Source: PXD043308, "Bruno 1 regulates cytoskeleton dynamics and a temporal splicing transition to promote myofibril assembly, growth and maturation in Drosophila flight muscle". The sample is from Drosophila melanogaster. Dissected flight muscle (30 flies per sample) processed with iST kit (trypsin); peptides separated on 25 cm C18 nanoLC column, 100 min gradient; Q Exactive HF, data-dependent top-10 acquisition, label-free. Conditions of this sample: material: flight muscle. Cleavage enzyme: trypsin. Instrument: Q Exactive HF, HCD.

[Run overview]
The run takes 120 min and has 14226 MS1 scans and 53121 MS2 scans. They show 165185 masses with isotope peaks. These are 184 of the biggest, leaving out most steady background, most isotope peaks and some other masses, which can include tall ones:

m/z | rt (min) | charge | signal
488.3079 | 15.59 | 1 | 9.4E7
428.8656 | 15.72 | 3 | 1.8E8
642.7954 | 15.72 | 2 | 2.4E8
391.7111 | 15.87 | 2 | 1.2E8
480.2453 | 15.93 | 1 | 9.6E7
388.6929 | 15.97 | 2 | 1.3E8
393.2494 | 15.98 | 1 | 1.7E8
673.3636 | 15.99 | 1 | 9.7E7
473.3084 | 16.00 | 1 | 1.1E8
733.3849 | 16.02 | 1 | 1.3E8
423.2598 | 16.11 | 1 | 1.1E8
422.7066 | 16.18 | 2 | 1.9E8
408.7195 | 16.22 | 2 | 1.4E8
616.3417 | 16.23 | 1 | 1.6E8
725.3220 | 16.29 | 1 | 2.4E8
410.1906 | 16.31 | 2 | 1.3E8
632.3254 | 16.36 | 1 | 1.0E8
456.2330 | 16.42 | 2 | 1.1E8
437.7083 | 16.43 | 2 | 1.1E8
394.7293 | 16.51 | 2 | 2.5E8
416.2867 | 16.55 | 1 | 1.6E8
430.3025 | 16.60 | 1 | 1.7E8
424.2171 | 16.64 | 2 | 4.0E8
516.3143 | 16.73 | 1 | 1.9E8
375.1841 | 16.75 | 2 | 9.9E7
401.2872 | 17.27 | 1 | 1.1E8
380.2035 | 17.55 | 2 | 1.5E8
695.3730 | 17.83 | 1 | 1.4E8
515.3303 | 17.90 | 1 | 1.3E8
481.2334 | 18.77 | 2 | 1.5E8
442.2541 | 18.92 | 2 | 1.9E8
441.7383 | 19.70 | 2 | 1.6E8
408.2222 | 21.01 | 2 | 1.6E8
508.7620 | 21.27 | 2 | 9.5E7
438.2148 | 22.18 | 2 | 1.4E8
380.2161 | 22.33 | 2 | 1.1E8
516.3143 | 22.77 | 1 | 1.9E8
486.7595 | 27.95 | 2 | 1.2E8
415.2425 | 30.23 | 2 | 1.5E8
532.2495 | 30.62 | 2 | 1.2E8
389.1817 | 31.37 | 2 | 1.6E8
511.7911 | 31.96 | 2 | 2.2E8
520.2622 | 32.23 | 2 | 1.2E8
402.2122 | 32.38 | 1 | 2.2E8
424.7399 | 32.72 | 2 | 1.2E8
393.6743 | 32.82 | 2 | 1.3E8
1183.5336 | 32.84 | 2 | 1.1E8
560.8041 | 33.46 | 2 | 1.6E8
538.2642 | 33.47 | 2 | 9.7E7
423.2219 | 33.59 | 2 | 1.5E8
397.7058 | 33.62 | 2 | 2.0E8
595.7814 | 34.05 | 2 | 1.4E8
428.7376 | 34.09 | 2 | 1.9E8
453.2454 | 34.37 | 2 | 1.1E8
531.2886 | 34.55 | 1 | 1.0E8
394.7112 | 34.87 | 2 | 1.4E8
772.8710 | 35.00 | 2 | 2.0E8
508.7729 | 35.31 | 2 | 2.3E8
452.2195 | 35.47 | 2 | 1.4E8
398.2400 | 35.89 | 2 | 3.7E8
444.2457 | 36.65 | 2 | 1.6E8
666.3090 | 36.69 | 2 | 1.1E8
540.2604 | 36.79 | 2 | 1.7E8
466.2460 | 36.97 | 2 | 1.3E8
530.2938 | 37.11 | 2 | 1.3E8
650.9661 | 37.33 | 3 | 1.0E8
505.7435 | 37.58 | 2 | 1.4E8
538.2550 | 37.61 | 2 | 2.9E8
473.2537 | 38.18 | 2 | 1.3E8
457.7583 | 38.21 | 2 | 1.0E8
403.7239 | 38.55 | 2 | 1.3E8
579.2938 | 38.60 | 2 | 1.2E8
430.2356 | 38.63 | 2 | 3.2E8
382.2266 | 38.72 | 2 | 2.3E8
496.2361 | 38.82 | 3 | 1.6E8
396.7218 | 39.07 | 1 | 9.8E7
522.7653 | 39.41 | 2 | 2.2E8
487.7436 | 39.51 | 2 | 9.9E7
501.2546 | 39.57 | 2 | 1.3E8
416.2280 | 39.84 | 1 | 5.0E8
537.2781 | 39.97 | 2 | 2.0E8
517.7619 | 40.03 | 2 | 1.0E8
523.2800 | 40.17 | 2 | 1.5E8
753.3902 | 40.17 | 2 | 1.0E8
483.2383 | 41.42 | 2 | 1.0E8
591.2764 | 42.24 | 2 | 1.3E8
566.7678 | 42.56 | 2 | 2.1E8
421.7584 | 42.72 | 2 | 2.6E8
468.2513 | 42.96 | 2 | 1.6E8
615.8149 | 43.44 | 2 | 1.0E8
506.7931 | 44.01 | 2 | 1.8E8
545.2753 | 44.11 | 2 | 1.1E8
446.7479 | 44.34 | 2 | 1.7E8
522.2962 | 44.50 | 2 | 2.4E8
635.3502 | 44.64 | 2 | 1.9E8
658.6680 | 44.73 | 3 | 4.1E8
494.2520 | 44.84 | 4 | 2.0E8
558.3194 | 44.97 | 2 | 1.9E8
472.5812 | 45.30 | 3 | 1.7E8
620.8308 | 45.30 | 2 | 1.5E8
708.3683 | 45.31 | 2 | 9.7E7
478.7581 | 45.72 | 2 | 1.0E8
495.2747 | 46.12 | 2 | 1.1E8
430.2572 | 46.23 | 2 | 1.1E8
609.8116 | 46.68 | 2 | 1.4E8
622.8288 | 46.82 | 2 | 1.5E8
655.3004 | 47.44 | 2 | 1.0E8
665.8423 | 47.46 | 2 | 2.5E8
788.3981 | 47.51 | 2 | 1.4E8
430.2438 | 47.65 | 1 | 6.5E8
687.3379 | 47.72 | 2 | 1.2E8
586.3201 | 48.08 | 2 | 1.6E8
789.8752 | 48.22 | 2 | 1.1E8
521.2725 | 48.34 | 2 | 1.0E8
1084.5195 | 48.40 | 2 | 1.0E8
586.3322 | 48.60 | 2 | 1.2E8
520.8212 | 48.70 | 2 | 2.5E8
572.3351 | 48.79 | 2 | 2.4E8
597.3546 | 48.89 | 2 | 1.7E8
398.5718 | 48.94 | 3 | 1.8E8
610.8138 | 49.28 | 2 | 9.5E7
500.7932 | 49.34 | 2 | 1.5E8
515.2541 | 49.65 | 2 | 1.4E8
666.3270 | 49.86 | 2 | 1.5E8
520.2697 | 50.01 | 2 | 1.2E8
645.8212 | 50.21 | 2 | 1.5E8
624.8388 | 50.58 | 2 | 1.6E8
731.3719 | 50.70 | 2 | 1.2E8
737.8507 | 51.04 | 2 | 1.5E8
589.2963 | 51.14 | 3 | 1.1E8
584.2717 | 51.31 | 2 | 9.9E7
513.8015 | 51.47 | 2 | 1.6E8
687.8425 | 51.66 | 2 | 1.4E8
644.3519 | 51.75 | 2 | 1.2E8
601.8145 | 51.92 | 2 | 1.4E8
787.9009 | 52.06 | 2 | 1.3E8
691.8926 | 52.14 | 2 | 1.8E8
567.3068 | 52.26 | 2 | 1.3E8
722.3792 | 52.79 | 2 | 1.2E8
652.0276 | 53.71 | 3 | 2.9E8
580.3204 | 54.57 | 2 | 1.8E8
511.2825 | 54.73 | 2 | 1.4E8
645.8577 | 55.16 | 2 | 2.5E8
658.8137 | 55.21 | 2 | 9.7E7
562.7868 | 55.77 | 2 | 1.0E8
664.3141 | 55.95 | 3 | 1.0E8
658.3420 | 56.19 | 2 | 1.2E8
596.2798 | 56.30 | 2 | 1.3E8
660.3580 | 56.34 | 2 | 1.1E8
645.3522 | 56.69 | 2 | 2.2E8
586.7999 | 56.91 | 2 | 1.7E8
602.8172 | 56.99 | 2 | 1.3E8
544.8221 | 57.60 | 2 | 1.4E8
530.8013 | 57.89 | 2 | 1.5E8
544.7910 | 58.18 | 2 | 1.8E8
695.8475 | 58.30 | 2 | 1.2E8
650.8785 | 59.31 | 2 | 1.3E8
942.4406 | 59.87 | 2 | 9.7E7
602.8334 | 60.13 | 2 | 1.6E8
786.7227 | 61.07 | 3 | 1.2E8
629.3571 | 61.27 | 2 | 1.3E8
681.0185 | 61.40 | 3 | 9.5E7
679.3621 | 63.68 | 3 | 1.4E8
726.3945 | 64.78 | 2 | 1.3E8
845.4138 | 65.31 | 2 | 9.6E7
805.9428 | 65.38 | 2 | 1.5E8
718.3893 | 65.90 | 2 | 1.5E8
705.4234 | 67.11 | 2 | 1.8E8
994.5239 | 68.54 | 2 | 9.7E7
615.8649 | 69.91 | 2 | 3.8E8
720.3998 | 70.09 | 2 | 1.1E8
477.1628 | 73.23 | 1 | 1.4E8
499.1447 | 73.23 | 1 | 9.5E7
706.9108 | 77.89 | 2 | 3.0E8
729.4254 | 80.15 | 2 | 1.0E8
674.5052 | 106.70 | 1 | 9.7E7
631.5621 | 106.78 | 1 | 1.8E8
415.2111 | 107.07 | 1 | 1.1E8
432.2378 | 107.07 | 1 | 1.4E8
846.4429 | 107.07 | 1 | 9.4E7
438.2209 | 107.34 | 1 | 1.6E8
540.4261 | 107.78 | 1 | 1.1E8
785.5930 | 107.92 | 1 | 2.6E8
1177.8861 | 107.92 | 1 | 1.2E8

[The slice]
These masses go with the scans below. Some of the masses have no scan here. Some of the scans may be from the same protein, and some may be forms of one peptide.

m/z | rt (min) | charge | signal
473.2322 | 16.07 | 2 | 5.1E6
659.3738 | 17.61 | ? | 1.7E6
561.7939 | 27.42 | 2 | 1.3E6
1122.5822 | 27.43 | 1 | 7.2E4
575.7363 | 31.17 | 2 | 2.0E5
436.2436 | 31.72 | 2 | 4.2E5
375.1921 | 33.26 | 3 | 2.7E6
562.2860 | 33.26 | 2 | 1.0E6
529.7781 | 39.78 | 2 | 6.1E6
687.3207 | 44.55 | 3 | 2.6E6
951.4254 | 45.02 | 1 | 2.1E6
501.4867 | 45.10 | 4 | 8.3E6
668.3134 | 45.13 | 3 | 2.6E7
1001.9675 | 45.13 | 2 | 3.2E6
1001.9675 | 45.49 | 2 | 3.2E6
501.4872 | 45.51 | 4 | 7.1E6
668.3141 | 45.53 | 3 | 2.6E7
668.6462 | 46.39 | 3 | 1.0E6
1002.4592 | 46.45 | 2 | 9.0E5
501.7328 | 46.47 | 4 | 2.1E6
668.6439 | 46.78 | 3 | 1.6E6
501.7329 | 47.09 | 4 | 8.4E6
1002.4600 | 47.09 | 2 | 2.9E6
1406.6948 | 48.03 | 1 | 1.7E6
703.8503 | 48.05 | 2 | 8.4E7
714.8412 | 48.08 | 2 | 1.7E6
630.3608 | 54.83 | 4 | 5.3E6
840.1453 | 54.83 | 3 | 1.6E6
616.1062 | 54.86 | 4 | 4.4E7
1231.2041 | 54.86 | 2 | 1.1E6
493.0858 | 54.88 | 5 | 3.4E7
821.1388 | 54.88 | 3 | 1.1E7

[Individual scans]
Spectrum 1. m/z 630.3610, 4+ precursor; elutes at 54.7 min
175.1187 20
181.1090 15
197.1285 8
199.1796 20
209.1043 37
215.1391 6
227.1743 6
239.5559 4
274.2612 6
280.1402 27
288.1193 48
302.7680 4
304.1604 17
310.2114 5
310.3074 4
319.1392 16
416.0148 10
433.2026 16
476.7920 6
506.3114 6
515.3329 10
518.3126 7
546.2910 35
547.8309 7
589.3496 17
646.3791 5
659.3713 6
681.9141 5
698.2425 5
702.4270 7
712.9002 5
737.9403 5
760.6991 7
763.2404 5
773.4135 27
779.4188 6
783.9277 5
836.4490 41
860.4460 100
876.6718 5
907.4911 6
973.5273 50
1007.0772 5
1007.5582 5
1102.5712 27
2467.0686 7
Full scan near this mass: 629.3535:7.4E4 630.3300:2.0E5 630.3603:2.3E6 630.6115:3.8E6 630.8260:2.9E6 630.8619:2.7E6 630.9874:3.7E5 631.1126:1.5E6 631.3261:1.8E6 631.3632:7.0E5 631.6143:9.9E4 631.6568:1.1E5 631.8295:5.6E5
Matches: {"IIAHAPVLHAAPVLAHAPLLH[Carbamidomethyl]HY": 0.35}
From: GEO11286p1 (CG7072, Q5U126), if the peptide is right
Assignments:
836.4490: y6
199.1796: a2
319.1392: y2
702.4270: b7
547.8309: b11++
227.1743: b2
907.4911: y7
476.7920: b9++
506.3114: b5
783.9277: y14++
712.9002: y12++
737.9403: b15++
1007.0772: y18++

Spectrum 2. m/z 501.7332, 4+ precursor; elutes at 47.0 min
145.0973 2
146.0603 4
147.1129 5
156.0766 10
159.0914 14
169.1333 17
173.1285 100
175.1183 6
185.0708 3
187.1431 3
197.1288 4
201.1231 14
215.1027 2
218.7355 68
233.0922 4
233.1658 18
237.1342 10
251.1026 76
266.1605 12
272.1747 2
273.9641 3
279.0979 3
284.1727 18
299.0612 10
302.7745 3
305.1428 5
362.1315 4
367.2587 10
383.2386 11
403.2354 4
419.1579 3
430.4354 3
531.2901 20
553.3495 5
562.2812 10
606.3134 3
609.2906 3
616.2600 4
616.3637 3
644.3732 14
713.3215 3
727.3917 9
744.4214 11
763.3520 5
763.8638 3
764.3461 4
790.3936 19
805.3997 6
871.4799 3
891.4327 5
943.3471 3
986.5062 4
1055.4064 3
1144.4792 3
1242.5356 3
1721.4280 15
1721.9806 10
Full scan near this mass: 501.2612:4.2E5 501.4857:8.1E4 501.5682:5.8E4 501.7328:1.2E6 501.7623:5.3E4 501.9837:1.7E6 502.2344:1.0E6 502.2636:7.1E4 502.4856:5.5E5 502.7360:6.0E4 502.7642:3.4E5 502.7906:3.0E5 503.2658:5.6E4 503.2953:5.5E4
Matches: {"TVDYTADDHN[Deamidated]GFNAVVHK": 0.98}
From: GEO11286p1 (CG7072, Q5U126)
Assignments:
173.1285: a2
284.1727: y2
201.1231: b2
266.1605: y2-H2O
383.2386: y3
562.2812: y10++
553.3495: y5
147.1129: y1
763.3520: y14++
986.5062: y9
871.4799: y8

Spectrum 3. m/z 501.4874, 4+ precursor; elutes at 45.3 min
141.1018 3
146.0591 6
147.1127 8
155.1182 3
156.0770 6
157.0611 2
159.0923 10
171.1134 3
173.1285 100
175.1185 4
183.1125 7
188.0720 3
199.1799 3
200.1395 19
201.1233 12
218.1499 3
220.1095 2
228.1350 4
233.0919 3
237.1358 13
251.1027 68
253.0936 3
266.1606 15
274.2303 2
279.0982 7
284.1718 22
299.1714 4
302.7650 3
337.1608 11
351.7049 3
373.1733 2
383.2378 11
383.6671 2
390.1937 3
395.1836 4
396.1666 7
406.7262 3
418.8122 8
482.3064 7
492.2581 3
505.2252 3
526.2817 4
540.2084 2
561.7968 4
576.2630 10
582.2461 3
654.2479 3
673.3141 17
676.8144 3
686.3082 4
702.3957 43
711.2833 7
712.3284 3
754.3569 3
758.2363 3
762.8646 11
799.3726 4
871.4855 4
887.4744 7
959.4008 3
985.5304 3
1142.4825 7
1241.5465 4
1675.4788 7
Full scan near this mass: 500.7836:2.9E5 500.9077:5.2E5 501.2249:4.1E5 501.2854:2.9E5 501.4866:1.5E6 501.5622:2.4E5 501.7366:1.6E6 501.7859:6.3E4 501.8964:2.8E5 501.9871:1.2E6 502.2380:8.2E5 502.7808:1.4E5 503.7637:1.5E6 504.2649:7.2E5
Against scan 2, the neutral mass is about 0.98 Da lighter. The peaks in common include scan 2's b2, y1, y2, y3 and y8. Moved by the same mass, divided by the ion's charge: that scan's y9 to 985.5304, y10++ to 561.7968, y14++ to 762.8646.
Matches: {"TVDYTADDHNGFNAVVHK": 0.99}
From: GEO11286p1 (CG7072, Q5U126)
Assignments:
173.1285: a2
284.1718: y2
266.1606: y2-H2O
201.1233: b2
383.2378: y3
762.8646: y14++
147.1127: y1
183.1125: b2-H2O
482.3064: y4
871.4855: y8
561.7968: y10++
712.3284: y13++
676.8144: y12++
754.3569: y14-NH3++
985.5304: y9

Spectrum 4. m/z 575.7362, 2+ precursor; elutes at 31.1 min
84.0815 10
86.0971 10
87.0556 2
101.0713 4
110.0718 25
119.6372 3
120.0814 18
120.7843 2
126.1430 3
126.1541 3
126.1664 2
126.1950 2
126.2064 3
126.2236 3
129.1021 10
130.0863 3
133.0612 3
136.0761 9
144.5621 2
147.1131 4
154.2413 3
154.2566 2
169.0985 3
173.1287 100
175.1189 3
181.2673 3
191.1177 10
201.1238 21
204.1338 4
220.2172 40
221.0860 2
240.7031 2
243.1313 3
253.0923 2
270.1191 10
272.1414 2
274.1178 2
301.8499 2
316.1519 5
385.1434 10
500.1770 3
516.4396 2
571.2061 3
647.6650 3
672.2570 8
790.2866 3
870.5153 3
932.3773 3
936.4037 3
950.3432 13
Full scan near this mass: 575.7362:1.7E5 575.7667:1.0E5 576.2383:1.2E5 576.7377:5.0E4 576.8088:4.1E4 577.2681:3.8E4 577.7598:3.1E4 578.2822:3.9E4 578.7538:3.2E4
Matches: {"TVDYTADDHN": 0.99}
From: GEO11286p1 (CG7072, Q5U126)
Assignments:
173.1287: a2
110.0718: imm(H)
201.1238: b2
950.3432: y8
270.1191: y2
385.1434: y3
136.0761: imm(Y)
672.2570: y6
316.1519: b3
500.1770: y4
133.0612: y1
571.2061: y5
253.0923: y2-NH3
87.0556: imm(N)

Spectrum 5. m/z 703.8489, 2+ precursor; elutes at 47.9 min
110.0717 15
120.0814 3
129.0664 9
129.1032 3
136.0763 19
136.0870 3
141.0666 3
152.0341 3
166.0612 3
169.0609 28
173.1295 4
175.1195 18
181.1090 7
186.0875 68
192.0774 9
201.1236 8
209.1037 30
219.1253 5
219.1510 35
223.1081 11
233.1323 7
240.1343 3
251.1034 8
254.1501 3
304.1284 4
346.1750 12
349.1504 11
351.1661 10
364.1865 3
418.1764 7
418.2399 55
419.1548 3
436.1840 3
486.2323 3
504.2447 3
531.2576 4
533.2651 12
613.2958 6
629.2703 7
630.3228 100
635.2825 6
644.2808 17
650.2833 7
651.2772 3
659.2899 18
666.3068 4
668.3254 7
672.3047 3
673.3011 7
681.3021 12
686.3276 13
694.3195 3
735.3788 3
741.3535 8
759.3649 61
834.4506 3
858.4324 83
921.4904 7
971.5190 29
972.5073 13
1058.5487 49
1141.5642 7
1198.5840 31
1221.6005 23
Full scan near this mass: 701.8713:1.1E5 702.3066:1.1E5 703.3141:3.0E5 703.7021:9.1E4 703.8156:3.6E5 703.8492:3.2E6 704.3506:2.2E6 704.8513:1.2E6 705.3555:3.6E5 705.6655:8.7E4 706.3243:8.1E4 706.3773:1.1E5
Matches: {"GQYSLVEPDGSVR": 0.99}
From: GEO11286p1 (CG7072, Q5U126)
Assignments:
630.3228: y6
858.4324: y8
186.0875: b2
759.3649: y7
418.2399: y4
1058.5487: y10
971.5190: y9
169.0609: b2-NH3
1221.6005: y11
136.0763: imm(Y)
175.1195: y1
533.2651: y5
346.1750: int YSL-H2O
223.1081: int YS-CO
349.1504: b3
741.3535: y7-H2O
251.1034: int YS
201.1236: int SL
418.1764: b4-H2O
613.2958: y6-NH3
531.2576: b5-H2O
173.1295: int SL-CO
436.1840: b4
364.1865: int YSL
419.1548: b4-NH3

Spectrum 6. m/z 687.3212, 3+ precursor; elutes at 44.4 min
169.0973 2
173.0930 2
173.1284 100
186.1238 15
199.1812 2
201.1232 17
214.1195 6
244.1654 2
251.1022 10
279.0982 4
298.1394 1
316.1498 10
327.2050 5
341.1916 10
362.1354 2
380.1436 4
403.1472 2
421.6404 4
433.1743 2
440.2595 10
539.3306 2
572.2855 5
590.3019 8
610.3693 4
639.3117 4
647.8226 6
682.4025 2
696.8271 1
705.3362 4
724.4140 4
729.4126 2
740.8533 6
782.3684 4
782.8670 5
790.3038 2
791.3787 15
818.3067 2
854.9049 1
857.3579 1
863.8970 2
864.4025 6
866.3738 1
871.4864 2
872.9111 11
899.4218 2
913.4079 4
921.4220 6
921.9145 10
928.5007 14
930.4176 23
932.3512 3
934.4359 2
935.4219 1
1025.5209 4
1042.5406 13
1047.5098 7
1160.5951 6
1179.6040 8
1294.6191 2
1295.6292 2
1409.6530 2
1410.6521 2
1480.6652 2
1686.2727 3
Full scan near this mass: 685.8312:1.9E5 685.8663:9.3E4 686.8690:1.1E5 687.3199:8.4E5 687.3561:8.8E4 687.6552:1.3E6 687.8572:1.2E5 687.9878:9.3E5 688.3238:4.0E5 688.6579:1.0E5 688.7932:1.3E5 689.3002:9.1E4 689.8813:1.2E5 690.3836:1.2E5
Matches: {"TVDYTADDHNGFNAVVH[Carbamidomethyl]K": 0.40, "TVDYTADDHNGFNAVVHK[Carbamidomethyl]": 0.35}
The site of the modification is ambiguous.
From: GEO11286p1 (CG7072, Q5U126), if the peptide is right
Assignments for the first candidate:
173.1284: a2
930.4176: y16++
201.1232: b2
791.3787: y14++
928.5007: y8
1042.5406: y9
872.9111: y15++
251.1022: int DY-CO
316.1498: b3
341.1916: y2
440.2595: y3
921.9145: y16-NH3++
1179.6040: y10
590.3019: y10++
740.8533: y13++
647.8226: y11++
921.4220: y16-H2O++
864.4025: y15-NH3++
782.8670: y14-NH3++
279.0982: int DY
724.4140: y6
610.3693: y5
782.3684: y14-H2O++
1025.5209: y9-NH3
705.3362: y12++
380.1436: int DYT
639.3117: y11-NH3++
539.3306: y4
362.1354: int DYT-H2O
1295.6292: y11 M+1
871.4864: y7
1480.6652: y13
1294.6191: y11
1410.6521: y12 M+1
1409.6530: y12
173.0930: int TA
403.1472: int TADD
863.8970: y15-H2O++
298.1394: b3-H2O
696.8271: y12-NH3++

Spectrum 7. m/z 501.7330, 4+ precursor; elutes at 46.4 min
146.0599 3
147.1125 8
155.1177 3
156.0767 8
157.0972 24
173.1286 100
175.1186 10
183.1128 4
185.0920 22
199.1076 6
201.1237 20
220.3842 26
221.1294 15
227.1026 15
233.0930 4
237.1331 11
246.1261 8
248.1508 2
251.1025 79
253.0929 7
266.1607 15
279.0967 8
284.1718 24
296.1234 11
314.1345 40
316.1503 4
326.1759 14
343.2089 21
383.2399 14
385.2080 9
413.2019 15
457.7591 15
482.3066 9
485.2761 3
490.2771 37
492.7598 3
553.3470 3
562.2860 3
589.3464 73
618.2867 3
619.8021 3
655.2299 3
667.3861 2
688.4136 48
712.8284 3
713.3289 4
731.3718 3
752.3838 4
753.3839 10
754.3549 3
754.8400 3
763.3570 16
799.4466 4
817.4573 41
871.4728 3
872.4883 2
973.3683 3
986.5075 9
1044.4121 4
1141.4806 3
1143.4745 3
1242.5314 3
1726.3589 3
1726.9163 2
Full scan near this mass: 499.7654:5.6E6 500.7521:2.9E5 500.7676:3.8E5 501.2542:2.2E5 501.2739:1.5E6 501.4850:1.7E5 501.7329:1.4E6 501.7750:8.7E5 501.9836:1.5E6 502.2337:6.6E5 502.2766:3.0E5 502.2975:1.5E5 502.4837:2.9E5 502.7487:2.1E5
The same precursor as scan 2. Recurring here: that scan's y1, y2, y3, y5, y8, y9, y10++ and y14++.
Matches: {"TVDYTADDHN[Deamidated]GFNAVVHK": 0.98}
From: GEO11286p1 (CG7072, Q5U126)
Assignments:
173.1286: a2
284.1718: y2
201.1237: b2
763.3570: y14++
266.1607: y2-H2O
383.2399: y3
986.5075: y9
482.3066: y4
147.1125: y1
183.1128: b2-H2O
713.3289: y13++ M+1
316.1503: b3
871.4728: y8
754.8400: y14-NH3++
562.2860: y10++
619.8021: y11++
553.3470: y5
712.8284: y13++
754.3549: y14-H2O++
667.3861: y6

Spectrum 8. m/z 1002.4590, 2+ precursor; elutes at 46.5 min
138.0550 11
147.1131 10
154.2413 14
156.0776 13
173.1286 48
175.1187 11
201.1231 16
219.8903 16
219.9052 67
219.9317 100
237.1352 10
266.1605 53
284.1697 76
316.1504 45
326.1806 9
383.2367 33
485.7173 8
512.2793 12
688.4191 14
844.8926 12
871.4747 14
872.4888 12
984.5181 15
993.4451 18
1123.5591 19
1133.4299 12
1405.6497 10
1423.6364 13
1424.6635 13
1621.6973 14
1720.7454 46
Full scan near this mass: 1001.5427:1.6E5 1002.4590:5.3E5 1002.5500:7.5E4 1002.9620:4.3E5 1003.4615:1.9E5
Same neutral mass as scan 2, in a different charge state and at about the same time. Recurring here: scan 2's b2, y1, y2, y3 and y8.
Matches: {"TVDYTADDHN[Deamidated]GFNAVVHK": 0.90}
From: GEO11286p1 (CG7072, Q5U126)
Assignments:
284.1697: y2
266.1605: y2-H2O
173.1286: a2
1720.7454: b16
316.1504: b3
383.2367: y3
1123.5591: y10
993.4451: parent-H2O++
201.1231: b2
871.4747: y8
1621.6973: b15
1424.6635: y13
1133.4299: b10
844.8926: y15++
237.1352: int VH
147.1131: y1

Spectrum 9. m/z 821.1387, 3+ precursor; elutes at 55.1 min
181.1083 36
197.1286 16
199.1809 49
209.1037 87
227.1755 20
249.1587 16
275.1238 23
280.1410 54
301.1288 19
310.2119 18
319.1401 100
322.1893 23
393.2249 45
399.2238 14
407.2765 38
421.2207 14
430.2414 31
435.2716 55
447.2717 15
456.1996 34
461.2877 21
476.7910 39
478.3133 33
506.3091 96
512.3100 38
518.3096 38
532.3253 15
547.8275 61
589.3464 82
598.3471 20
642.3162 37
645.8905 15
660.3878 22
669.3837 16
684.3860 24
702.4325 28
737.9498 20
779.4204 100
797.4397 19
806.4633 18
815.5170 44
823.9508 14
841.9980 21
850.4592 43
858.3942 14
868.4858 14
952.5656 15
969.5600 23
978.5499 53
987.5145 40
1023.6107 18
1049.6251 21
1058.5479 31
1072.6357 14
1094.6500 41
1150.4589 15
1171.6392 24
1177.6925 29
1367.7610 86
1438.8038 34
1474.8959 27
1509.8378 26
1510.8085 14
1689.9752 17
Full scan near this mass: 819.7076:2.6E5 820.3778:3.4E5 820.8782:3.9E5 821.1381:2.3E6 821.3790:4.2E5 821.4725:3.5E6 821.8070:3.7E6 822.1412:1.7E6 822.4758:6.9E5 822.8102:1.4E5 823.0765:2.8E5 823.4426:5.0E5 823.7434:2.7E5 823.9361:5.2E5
Matches: {"IIAHAPVLHAAPVLAHAPLLHHY": 0.99}
From: GEO11286p1 (CG7072, Q5U126)
Assignments:
319.1401: y2
779.4204: y6
506.3091: b5
209.1037: int AH
1367.7610: y12
589.3464: int PVLHAA
547.8275: b11++
435.2716: b4
280.1410: int AHA
978.5499: y18++
199.1809: a2
393.2249: int IAHA
815.5170: b8
850.4592: y7
1094.6500: b11
987.5145: y8
476.7910: b9++
518.3096: int PVLHA
407.2765: a4
512.3100: b10++
181.1083: int AH-CO
1438.8038: y13
456.1996: y3
478.3133: a5
1058.5479: y9
702.4325: b7
1474.8959: b15
1509.8378: y14
684.3860: y12++
1171.6392: y10
275.1238: int HH
322.1893: int IAH
461.2877: int PLLH
841.9980: b17++
598.3471: int PLLHH
737.9498: b15++
227.1755: b2
301.1288: y2-H2O
1023.6107: b10
310.2119: int PVL
197.1286: int PV
952.5656: b9
447.2717: int PVLH
645.8905: b13++
823.9508: y15++

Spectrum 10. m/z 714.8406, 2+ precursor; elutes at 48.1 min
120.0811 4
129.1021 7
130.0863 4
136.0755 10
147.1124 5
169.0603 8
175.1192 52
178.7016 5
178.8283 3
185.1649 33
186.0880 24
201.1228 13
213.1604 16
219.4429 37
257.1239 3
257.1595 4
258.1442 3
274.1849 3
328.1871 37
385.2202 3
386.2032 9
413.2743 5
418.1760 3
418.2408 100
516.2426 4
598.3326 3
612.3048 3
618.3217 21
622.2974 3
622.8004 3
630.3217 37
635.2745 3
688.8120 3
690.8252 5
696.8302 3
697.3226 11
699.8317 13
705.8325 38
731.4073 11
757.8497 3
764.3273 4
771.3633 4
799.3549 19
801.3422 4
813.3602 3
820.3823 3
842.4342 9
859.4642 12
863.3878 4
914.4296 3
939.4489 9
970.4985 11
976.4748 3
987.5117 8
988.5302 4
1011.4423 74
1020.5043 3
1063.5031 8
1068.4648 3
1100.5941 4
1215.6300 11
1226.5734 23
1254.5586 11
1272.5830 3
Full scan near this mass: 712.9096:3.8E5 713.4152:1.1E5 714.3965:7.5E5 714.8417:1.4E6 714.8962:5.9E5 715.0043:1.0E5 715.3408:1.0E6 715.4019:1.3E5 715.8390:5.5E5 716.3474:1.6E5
Against scan 5, the neutral mass is about 21.98 Da heavier. Recurring here: that scan's b2, y1, y4 and y6.
Matches: {"GQYSLVEPDGSVR, carrying a sodium ion in place of a proton (+21.982 Da) at an undetermined site": 0.90}
From: GEO11286p1 (CG7072, Q5U126)
Assignments:
418.2408: y4
1011.4423: b9
175.1192: y1
705.8325: parent-H2O++
630.3217: y6
185.1649: int LV-CO
186.0880: b2
1226.5734: y11-NH3
799.3549: b7
213.1604: int LV
201.1228: int SL
1254.5586: b12
136.0755: imm(Y)
169.0603: b2-NH3
1063.5031: y10-NH3
257.1595: y2-NH3
863.3878: y8-NH3
771.3633: a7
764.3273: y7-NH3
516.2426: y5-NH3
1068.4648: b10
274.1849: y2
622.8004: y11++ M+1
418.1760: b4-H2O
622.2974: y11++
976.4748: y9-NH3
612.3048: y6-H2O

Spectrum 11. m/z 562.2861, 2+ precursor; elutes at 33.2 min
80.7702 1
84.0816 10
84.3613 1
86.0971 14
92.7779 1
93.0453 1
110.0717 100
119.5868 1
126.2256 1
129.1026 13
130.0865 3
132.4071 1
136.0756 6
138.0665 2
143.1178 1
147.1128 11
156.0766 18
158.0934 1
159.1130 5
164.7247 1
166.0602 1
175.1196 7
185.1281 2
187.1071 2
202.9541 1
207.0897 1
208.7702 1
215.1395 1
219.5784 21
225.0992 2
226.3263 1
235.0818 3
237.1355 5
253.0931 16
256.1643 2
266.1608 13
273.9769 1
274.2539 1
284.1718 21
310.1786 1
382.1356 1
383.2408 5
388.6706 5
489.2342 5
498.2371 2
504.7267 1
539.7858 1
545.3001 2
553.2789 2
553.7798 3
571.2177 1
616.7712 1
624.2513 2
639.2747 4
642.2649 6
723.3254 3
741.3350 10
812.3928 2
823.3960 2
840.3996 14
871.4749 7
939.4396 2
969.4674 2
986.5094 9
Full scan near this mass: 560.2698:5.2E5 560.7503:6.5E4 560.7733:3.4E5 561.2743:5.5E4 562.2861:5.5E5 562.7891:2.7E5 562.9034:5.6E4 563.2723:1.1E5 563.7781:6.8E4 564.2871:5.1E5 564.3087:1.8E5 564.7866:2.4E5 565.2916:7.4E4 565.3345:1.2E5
Compared with scan 7, this peptide measures about 880.35 Da lighter. Shared peaks include scan 7's y1, y2, y3, y8 and y9.
Matches: {"HN[Deamidated]GFNAVVHK": 0.99}
From: GEO11286p1 (CG7072, Q5U126)
Assignments:
110.0717: imm(H)
284.1718: y2
253.0931: b2
840.3996: b8
266.1608: y2-H2O
129.1026: y1-H2O
147.1128: y1
741.3350: b7
84.0816: imm(K-NH3)
986.5094: y9
871.4749: y8
642.2649: b6
383.2408: y3
237.1355: int VH
489.2342: b9++
130.0865: y1-NH3
553.7798: parent-NH3++
235.0818: b2-H2O
723.3254: b7-H2O
553.2789: parent-H2O++
624.2513: b6-H2O
225.0992: a2
969.4674: y9-NH3
571.2177: b5

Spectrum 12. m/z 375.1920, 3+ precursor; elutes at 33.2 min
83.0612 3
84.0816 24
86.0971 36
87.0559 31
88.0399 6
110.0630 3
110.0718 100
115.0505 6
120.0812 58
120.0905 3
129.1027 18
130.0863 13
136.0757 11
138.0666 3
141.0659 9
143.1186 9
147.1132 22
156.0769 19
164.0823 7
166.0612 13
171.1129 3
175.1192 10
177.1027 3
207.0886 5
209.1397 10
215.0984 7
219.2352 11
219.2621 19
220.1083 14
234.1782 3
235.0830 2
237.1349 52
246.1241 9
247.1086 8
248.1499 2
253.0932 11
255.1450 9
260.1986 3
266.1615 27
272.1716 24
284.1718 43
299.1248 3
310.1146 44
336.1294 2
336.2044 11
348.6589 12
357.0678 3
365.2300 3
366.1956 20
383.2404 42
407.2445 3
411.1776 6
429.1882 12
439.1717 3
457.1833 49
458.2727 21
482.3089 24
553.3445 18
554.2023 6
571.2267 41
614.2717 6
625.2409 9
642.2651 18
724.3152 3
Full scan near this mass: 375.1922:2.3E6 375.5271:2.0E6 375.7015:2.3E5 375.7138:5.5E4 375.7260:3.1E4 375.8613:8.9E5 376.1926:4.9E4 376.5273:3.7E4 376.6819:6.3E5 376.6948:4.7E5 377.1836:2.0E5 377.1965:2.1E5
Same neutral mass as scan 11, in a different charge state and at about the same time. Shared peaks include that scan's b2, b5, b6, y1, y2 and y3.
Matches: {"HN[Deamidated]GFNAVVHK": 0.99}
From: GEO11286p1 (CG7072, Q5U126)
Assignments:
110.0718: imm(H)
120.0812: imm(F)
237.1349: int VH
457.1833: b4
310.1146: b3
284.1718: y2
383.2404: y3
571.2267: b5
87.0559: imm(N)
266.1615: y2-H2O
84.0816: imm(K-NH3)
482.3089: y4
147.1132: y1
553.3445: y5
642.2651: b6
129.1027: y1-H2O
130.0863: y1-NH3
429.1882: a4
336.2044: int VVH
253.0932: b2
209.1397: int VH-CO
625.2409: b6-NH3
143.1186: int AV-CO
614.2717: a6
554.2023: b5-NH3
439.1717: b4-H2O
365.2300: y3-H2O
171.1129: int AV
235.0830: b2-H2O

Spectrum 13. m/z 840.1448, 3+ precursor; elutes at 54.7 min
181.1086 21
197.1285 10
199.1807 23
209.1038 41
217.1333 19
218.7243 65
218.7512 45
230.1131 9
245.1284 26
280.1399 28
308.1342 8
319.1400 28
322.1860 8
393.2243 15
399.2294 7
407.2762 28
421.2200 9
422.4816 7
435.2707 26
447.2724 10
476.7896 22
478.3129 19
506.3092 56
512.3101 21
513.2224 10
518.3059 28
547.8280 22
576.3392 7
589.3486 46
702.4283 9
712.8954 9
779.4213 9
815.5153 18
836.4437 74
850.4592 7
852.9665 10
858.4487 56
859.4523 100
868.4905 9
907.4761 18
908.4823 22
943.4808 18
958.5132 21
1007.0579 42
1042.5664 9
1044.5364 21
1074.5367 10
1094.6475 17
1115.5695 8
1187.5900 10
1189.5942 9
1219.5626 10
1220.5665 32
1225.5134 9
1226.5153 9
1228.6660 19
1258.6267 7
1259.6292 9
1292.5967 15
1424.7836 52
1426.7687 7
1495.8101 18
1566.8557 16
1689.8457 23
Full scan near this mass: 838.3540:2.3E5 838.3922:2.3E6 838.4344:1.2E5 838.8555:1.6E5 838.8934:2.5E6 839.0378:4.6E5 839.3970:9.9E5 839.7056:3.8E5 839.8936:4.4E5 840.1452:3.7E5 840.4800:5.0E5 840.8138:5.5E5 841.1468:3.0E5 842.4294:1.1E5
Compared with scan 9, the neutral mass is about 57.02 Da heavier. Shared peaks include that scan's b5, b7, b8, b9++, b10++, b11, b11++ and y2. Shifted by that mass: scan 9's y3 to 513.2224, y6 to 836.4437, y7 to 907.4761, y8 to 1044.5364, y9 to 1115.5695.
Matches: {"IIAHAPVLHAAPVLAHAPLLH[Carbamidomethyl]HY": 0.75}
From: GEO11286p1 (CG7072, Q5U126), if the peptide is right
Assignments:
836.4437: y6
506.3092: b5
1424.7836: y12
589.3486: int PVLHAA
1007.0579: y18++
280.1399: int AHA
319.1400: y2
407.2762: a4
518.3059: int PLLH[Carbamidomethyl]
435.2707: b4
199.1807: a2
547.8280: b11++
476.7896: b9++
1044.5364: y8
512.3101: b10++
1228.6660: y10
478.3129: a5
907.4761: y7
1495.8101: y13
815.5153: b8
1094.6475: b11
1566.8557: y14
393.2243: int IAHA
513.2224: y3
447.2724: int PVLH
1042.5664: y19++
712.8954: y12++
702.4283: b7
1115.5695: y9
322.1860: int IAH

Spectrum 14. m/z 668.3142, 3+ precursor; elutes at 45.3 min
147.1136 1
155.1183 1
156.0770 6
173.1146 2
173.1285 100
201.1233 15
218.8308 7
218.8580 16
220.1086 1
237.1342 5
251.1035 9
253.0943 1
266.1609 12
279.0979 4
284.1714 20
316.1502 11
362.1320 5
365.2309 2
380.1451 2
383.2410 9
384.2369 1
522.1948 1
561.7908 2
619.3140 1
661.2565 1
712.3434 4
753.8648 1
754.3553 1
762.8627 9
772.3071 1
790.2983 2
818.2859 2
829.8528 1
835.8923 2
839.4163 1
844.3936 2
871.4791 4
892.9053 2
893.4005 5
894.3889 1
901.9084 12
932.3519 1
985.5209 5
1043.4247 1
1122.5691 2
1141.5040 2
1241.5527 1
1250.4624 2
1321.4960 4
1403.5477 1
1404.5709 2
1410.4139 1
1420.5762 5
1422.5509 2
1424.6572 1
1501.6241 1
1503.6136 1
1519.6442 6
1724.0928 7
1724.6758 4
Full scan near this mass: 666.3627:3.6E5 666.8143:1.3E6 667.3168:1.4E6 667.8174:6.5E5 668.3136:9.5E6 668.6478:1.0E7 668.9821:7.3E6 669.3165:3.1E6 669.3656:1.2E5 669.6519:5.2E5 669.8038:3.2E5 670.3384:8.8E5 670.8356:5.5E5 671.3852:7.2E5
The same neutral mass as scan 3, in a different charge state and at about the same time. Shared peaks include that scan's y1, y2, y3, y8, y9, y10++, y13++ and y14++.
Matches: {"TVDYTADDHNGFNAVVHK": 0.99}
From: GEO11286p1 (CG7072, Q5U126)
Assignments:
173.1285: a2
284.1714: y2
201.1233: b2
266.1609: y2-H2O
901.9084: y16++
316.1502: b3
762.8627: y14++
251.1035: int DY-CO
383.2410: y3
893.4005: y16-NH3++
985.5209: y9
237.1342: int VH
362.1320: int DYT-H2O
871.4791: y8
279.0979: int DY
712.3434: y13++
380.1451: int DYT
892.9053: y16-H2O++
561.7908: y10++
844.3936: y15++
365.2309: y3-H2O
1503.6136: b14-H2O
753.8648: y14-H2O++
754.3553: y14-NH3++
253.0943: int DH
147.1136: y1

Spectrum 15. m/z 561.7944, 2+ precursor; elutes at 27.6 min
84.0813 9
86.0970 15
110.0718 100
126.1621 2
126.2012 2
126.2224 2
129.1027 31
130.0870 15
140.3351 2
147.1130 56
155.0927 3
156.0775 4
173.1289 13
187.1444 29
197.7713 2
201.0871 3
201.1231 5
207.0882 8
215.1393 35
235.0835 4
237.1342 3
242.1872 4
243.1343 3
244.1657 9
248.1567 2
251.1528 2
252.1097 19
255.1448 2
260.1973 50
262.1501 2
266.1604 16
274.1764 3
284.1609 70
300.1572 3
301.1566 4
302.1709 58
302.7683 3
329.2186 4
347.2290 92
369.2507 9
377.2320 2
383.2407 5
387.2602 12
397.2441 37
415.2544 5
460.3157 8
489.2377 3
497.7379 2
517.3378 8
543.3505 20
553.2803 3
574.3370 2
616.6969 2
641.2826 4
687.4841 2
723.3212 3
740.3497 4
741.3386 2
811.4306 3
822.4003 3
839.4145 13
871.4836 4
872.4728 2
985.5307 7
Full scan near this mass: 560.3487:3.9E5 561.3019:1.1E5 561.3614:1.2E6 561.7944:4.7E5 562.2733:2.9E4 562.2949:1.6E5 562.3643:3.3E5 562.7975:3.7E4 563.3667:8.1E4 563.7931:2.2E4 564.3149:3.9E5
Relative to scan 12, the neutral mass is about 0.98 Da lighter. The peaks in common include that scan's y1 and y3. Shifted by that mass: scan 12's b2 to 252.1097, b6 to 641.2826.
Matches: {"HNGFNAVVHK": 0.99}
From: GEO11286p1 (CG7072, Q5U126)
Assignments:
110.0718: imm(H)
147.1130: y1
129.1027: y1-H2O
252.1097: b2
266.1604: y2-H2O
130.0870: y1-NH3
839.4145: b8
84.0813: imm(K-NH3)
985.5307: y9
383.2407: y3
641.2826: b6
235.0835: b2-NH3
740.3497: b7
871.4836: y8
723.3212: b7-NH3
822.4003: b8-NH3
553.2803: parent-NH3++

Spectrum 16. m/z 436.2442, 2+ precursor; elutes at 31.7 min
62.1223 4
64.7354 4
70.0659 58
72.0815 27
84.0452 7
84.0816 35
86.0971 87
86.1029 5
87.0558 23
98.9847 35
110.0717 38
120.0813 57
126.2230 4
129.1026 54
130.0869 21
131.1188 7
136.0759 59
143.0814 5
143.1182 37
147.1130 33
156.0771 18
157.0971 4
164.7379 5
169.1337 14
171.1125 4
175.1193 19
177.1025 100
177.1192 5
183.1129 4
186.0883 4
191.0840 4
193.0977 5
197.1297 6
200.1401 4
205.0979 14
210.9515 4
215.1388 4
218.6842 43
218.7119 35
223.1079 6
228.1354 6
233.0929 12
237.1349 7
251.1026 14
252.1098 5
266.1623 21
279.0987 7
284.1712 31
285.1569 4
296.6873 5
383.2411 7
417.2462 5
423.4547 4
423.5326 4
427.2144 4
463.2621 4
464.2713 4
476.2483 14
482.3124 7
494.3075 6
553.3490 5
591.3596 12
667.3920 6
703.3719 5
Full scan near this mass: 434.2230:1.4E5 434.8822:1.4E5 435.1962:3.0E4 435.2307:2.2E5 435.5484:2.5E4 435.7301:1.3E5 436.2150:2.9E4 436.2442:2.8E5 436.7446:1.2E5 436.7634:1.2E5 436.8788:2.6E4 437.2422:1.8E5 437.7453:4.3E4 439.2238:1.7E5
Against scan 3, this peptide measures about 1131.45 Da lighter. Shared peaks include scan 3's y1, y2, y3 and y4.
Matches: {"GFNAVVHK": 0.95}
From: GEO11286p1 (CG7072, Q5U126)
Assignments:
177.1025: a2
120.0813: imm(F)
129.1026: y1-H2O
110.0717: imm(H)
84.0816: imm(K-NH3)
147.1130: y1
284.1712: y2
72.0815: imm(V)
87.0558: imm(N)
266.1623: y2-H2O
130.0869: y1-NH3
205.0979: b2
383.2411: y3
482.3124: y4
667.3920: y6
553.3490: y5
285.1569: int NAV

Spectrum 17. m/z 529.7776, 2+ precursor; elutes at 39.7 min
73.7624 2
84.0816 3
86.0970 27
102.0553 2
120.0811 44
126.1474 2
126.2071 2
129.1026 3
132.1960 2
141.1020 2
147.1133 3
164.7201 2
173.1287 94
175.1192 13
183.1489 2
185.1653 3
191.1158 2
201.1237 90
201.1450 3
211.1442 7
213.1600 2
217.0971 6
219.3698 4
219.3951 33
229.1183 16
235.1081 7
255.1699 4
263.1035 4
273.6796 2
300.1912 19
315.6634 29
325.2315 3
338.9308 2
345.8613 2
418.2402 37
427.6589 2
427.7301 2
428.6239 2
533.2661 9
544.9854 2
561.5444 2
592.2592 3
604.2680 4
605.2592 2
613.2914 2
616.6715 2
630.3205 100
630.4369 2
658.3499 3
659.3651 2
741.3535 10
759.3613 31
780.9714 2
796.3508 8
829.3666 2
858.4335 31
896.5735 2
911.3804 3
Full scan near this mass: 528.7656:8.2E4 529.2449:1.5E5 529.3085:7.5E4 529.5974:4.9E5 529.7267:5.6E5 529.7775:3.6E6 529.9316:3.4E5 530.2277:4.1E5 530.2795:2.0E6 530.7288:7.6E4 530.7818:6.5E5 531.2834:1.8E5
Compared with scan 5, this peptide measures about 348.14 Da lighter. Recurring here: that scan's y1, y4, y5, y6, y7 and y8.
Matches: {"SLVEPDGSVR": 0.99}
From: GEO11286p1 (CG7072, Q5U126)
Assignments:
630.3205: y6
173.1287: a2
201.1237: b2
418.2402: y4
759.3613: y7
858.4335: y8
315.6634: y6++
86.0970: imm(L/I)
300.1912: b3
229.1183: int VE
175.1192: y1
741.3535: y7-H2O
533.2661: y5
185.1653: int LV-CO
613.2914: y6-NH3
213.1600: int LV
102.0553: imm(E)

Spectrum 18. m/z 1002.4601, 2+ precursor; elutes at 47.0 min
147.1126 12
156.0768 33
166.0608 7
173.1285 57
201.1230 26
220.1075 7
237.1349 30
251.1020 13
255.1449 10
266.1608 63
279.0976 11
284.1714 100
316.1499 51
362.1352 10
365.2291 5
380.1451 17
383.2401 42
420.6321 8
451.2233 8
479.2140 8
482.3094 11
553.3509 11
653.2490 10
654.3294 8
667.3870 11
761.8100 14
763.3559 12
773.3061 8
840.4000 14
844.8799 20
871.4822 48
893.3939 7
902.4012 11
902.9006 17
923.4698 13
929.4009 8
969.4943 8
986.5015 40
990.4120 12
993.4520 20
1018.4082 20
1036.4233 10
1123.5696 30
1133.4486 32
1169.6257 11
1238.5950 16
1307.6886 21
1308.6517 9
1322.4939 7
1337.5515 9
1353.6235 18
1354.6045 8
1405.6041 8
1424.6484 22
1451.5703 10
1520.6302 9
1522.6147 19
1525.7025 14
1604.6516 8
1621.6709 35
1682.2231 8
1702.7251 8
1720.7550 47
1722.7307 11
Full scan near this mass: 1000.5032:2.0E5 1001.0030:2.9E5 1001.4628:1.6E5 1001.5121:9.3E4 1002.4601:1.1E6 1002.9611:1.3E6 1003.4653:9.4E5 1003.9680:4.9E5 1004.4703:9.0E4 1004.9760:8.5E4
The same neutral mass as scan 2, at another charge and at about the same time. The peaks in common include that scan's b2, y1, y2, y3, y5, y8, y9 and y14++.
Matches: {"TVDYTADDHN[Deamidated]GFNAVVHK": 0.99}
From: GEO11286p1 (CG7072, Q5U126)
Assignments:
284.1714: y2
266.1608: y2-H2O
173.1285: a2
316.1499: b3
871.4822: y8
1720.7550: b16
383.2401: y3
986.5015: y9
1621.6709: b15
1133.4486: b10
1123.5696: y10
237.1349: int VH
201.1230: b2
1424.6484: y13
993.4520: parent-H2O++
844.8799: y15++
1018.4082: b9
1522.6147: b14
1353.6235: y12
902.9006: y16++ M+1
380.1451: int DYT
1238.5950: y11
1525.7025: y14
761.8100: b14++
251.1020: int DY-CO
147.1126: y1
763.3559: y14++
990.4120: a9
667.3870: y6
902.4012: y16++
279.0976: int DY
482.3094: y4
553.3509: y5
1451.5703: b13
362.1352: int DYT-H2O
1337.5515: b12
479.2140: b4
929.4009: b17++
1604.6516: b15-NH3
969.4943: y9-NH3
1702.7251: b16-H2O
893.3939: y16-H2O++
365.2291: y3-H2O

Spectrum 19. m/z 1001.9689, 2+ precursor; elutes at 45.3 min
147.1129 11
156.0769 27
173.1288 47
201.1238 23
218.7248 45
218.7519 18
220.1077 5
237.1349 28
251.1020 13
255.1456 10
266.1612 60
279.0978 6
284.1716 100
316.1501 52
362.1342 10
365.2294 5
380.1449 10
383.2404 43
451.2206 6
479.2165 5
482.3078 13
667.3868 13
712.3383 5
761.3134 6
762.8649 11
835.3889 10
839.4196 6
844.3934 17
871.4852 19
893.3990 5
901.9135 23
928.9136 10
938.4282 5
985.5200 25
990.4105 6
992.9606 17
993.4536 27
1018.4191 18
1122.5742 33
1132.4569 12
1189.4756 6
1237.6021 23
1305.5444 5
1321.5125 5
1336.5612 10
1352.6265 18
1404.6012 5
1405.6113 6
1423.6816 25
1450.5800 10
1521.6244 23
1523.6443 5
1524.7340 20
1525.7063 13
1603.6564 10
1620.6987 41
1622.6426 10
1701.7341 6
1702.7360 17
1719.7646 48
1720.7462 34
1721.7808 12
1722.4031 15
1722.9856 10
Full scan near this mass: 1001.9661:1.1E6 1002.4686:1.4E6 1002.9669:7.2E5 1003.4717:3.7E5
Same neutral mass as scan 14, in a different charge state and at about the same time. Recurring here: that scan's y2, y3, y8, y9, y13++, y14++, y15++ and y16++.
Matches: {"TVDYTADDHNGFNAVVHK": 0.99}
From: GEO11286p1 (CG7072, Q5U126)
Assignments:
284.1716: y2
266.1612: y2-H2O
316.1501: b3
1719.7646: b16
173.1288: a2
383.2404: y3
1620.6987: b15
1122.5742: y10
237.1349: int VH
993.4536: parent-NH3++
1423.6816: y13
985.5200: y9
201.1238: b2
1521.6244: b14
901.9135: y16++
1237.6021: y11
1524.7340: y14
871.4852: y8
1352.6265: y12
1018.4191: b9
844.3934: y15++
992.9606: parent-H2O++
1702.7360: b16-NH3
482.3078: y4
251.1020: int DY-CO
667.3868: y6
1132.4569: b10
147.1129: y1
762.8649: y14++
1603.6564: b15-NH3
1450.5800: b13
835.3889: y15-H2O++
1336.5612: b12
362.1342: int DYT-H2O
928.9136: b17++
380.1449: int DYT
761.3134: b14++
1189.4756: b11
990.4105: a9
1701.7341: b16-H2O
279.0978: int DY
451.2206: a4
712.3383: y13++
479.2165: b4
365.2294: y3-H2O
893.3990: y16-NH3++

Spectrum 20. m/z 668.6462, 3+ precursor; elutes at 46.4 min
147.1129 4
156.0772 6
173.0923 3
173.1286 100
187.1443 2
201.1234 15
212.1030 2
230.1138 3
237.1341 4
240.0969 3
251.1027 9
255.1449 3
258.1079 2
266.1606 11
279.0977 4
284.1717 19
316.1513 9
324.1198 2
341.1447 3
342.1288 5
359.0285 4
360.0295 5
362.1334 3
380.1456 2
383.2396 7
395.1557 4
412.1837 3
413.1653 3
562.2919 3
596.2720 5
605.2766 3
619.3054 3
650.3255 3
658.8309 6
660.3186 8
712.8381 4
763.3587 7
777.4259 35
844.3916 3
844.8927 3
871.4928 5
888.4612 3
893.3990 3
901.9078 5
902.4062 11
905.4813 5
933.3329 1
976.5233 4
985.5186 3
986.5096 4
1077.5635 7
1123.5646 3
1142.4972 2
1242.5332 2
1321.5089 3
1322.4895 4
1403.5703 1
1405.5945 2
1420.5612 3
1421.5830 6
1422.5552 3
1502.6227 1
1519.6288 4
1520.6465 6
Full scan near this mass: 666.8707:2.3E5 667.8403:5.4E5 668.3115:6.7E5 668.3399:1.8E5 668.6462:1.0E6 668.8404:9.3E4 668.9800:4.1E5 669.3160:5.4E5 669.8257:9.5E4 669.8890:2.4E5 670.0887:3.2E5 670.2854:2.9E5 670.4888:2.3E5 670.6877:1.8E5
Same neutral mass as scan 18, in a different charge state. Recurring here: that scan's y2, y3, y8, y9, y10, y14++, y15++ and y16++.
Matches: {"TVDYTADDHN[Deamidated]GFNAVVHK": 0.90}
From: GEO11286p1 (CG7072, Q5U126)
Assignments:
173.1286: a2
284.1717: y2
201.1234: b2
266.1606: y2-H2O
902.4062: y16++
251.1027: int DY-CO
316.1513: b3
383.2396: y3
763.3587: y14++
871.4928: y8
237.1341: int VH
986.5096: y9
712.8381: y13++
279.0977: int DY
147.1129: y1
362.1334: int DYT-H2O
562.2919: y10++
893.3990: y16-H2O++
844.8927: y15++
173.0923: int TA
1123.5646: y10
380.1456: int DYT

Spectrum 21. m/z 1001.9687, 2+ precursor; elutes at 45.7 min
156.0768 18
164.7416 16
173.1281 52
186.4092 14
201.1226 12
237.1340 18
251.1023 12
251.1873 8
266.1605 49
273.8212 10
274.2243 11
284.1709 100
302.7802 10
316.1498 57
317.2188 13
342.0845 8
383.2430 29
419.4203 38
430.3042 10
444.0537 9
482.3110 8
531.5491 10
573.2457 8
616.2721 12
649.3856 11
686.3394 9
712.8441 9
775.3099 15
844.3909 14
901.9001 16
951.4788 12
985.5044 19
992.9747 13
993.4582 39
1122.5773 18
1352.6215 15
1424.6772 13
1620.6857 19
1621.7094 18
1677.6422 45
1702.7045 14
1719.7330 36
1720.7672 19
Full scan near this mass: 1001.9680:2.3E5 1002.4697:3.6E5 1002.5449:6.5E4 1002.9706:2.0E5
The same precursor as scan 19 and at about the same time. Shared peaks include scan 19's y2, y3, y4, y9, y10, y12, y15++ and y16++.
Matches: {"TVDYTADDHNGFNAVVHK": 0.90}
From: GEO11286p1 (CG7072, Q5U126)
Assignments:
284.1709: y2
316.1498: b3
173.1281: a2
266.1605: y2-H2O
993.4582: parent-NH3++
1719.7330: b16
383.2430: y3
985.5044: y9
1620.6857: b15
237.1340: int VH
1122.5773: y10
901.9001: y16++
1352.6215: y12
844.3909: y15++
1702.7045: b16-NH3
992.9747: parent-H2O++
201.1226: b2
482.3110: y4

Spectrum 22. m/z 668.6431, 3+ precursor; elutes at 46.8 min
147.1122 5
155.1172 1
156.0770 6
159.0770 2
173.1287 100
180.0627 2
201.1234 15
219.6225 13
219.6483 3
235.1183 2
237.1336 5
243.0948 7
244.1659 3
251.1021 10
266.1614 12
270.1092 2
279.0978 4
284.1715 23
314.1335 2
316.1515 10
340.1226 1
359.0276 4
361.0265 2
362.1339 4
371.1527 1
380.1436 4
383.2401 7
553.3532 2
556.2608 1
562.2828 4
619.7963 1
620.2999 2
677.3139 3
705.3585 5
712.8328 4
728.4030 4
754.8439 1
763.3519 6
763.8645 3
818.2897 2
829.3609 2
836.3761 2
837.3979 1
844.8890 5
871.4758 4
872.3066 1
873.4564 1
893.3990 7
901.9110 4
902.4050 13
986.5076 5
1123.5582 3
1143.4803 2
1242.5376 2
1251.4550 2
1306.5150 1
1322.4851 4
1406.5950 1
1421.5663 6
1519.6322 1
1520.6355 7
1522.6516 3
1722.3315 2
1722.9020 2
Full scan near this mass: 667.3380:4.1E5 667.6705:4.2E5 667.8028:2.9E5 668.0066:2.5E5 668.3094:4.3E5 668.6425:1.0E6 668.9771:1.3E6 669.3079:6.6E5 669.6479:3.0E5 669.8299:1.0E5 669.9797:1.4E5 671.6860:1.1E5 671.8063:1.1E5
The same neutral mass as scan 18, at another charge and at about the same time. Recurring here: scan 18's y3, y5, y8, y9, y10, y14++, y15++ and y16++.
Matches: {"TVDYTADDHN[Deamidated]GFNAVVHK": 0.98}
From: GEO11286p1 (CG7072, Q5U126)
Assignments:
173.1287: a2
284.1715: y2
201.1234: b2
902.4050: y16++
266.1614: y2-H2O
316.1515: b3
251.1021: int DY-CO
383.2401: y3
893.3990: y16-H2O++
763.3519: y14++
147.1122: y1
986.5076: y9
844.8890: y15++
237.1336: int VH
562.2828: y10++
871.4758: y8
362.1339: int DYT-H2O
380.1436: int DYT
279.0978: int DY
712.8328: y13++
1123.5582: y10
677.3139: y12++
620.2999: y11++ M+1
836.3761: y15-NH3++
553.3532: y5
619.7963: y11++
754.8439: y14-NH3++

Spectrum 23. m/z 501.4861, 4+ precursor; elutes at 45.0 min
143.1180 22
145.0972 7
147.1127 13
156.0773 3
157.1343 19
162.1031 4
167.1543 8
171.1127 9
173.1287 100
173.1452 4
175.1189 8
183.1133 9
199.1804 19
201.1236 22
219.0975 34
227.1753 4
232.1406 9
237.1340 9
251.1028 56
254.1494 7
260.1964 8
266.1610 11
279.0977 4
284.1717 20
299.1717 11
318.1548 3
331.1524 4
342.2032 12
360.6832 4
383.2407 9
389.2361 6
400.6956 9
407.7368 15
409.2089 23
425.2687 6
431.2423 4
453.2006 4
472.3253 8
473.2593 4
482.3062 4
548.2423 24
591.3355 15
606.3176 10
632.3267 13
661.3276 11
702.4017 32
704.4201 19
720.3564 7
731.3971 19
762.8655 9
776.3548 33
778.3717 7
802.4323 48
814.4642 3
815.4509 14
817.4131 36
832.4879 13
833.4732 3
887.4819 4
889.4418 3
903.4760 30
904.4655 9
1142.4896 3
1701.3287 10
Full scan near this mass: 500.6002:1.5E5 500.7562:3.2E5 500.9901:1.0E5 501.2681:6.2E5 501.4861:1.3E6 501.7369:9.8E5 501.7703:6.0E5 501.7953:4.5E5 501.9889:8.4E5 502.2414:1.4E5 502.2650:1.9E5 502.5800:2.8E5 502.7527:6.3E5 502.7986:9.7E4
The same precursor as scan 3 and at about the same time. The peaks in common include that scan's b2, y1, y2, y3, y4 and y14++.
Matches: {"TVDYTADDHNGFNAVVHK": 0.90}
From: GEO11286p1 (CG7072, Q5U126)
Assignments:
173.1287: a2
201.1236: b2
284.1717: y2
407.7368: y7++
147.1127: y1
266.1610: y2-H2O
383.2407: y3
183.1133: b2-H2O
762.8655: y14++
482.3062: y4
814.4642: y7

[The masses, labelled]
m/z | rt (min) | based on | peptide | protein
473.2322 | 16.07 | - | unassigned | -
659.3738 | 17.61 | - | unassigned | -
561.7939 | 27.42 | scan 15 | HNGFNAVVHK | GEO11286p1 (Q5U126)
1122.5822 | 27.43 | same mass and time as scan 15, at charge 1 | HNGFNAVVHK | GEO11286p1 (Q5U126)
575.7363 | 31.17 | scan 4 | TVDYTADDHN | GEO11286p1 (Q5U126)
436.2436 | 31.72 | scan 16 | GFNAVVHK | GEO11286p1 (Q5U126)
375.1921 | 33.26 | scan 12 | HN[Deamidated]GFNAVVHK | GEO11286p1 (Q5U126)
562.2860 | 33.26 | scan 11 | HN[Deamidated]GFNAVVHK | GEO11286p1 (Q5U126)
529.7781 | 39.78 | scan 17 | SLVEPDGSVR | GEO11286p1 (Q5U126)
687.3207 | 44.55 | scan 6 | TVDYTADDHNGFNAVVH[Carbamidomethyl]K (only a guess) | GEO11286p1 (Q5U126), if the peptide is right
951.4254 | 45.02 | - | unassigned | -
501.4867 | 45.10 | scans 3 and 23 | TVDYTADDHNGFNAVVHK | GEO11286p1 (Q5U126)
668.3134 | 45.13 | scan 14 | TVDYTADDHNGFNAVVHK | GEO11286p1 (Q5U126)
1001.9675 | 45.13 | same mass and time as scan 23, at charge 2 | TVDYTADDHNGFNAVVHK | GEO11286p1 (Q5U126)
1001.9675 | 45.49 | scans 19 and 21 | TVDYTADDHNGFNAVVHK | GEO11286p1 (Q5U126)
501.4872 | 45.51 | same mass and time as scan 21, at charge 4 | TVDYTADDHNGFNAVVHK | GEO11286p1 (Q5U126)
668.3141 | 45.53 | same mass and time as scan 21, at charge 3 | TVDYTADDHNGFNAVVHK | GEO11286p1 (Q5U126)
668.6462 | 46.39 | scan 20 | TVDYTADDHN[Deamidated]GFNAVVHK | GEO11286p1 (Q5U126)
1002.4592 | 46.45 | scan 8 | TVDYTADDHN[Deamidated]GFNAVVHK | GEO11286p1 (Q5U126)
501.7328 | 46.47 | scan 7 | TVDYTADDHN[Deamidated]GFNAVVHK | GEO11286p1 (Q5U126)
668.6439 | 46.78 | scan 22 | TVDYTADDHN[Deamidated]GFNAVVHK | GEO11286p1 (Q5U126)
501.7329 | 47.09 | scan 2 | TVDYTADDHN[Deamidated]GFNAVVHK | GEO11286p1 (Q5U126)
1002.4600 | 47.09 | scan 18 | TVDYTADDHN[Deamidated]GFNAVVHK | GEO11286p1 (Q5U126)
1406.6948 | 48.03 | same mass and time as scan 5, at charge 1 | GQYSLVEPDGSVR | GEO11286p1 (Q5U126)
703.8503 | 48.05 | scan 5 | GQYSLVEPDGSVR | GEO11286p1 (Q5U126)
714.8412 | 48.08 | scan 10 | GQYSLVEPDGSVR + a sodium ion in place of a proton (+21.982 Da) (site open) | GEO11286p1 (Q5U126)
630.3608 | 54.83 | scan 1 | IIAHAPVLHAAPVLAHAPLLH[Carbamidomethyl]HY (only a guess) | GEO11286p1 (Q5U126), if the peptide is right
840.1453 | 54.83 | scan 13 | IIAHAPVLHAAPVLAHAPLLH[Carbamidomethyl]HY (uncertain) | GEO11286p1 (Q5U126), if the peptide is right
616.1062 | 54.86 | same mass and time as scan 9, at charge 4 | IIAHAPVLHAAPVLAHAPLLHHY | GEO11286p1 (Q5U126)
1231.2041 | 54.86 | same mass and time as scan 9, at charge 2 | IIAHAPVLHAAPVLAHAPLLHHY | GEO11286p1 (Q5U126)
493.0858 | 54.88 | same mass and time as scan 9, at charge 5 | IIAHAPVLHAAPVLAHAPLLHHY | GEO11286p1 (Q5U126)
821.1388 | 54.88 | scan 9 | IIAHAPVLHAAPVLAHAPLLHHY | GEO11286p1 (Q5U126)

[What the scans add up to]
- Scans 2, 3, 4, 5, 7, 8, 9, 10, 11, 12, 14, 15, 16, 17, 18, 19, 20, 21, 22 and 23: 7 peptides of GEO11286p1 (CG7072, Q5U126). These scans cover residues 80-110 and 116-138 of its 138 residues. Scans 1, 6 and 13 may belong here too.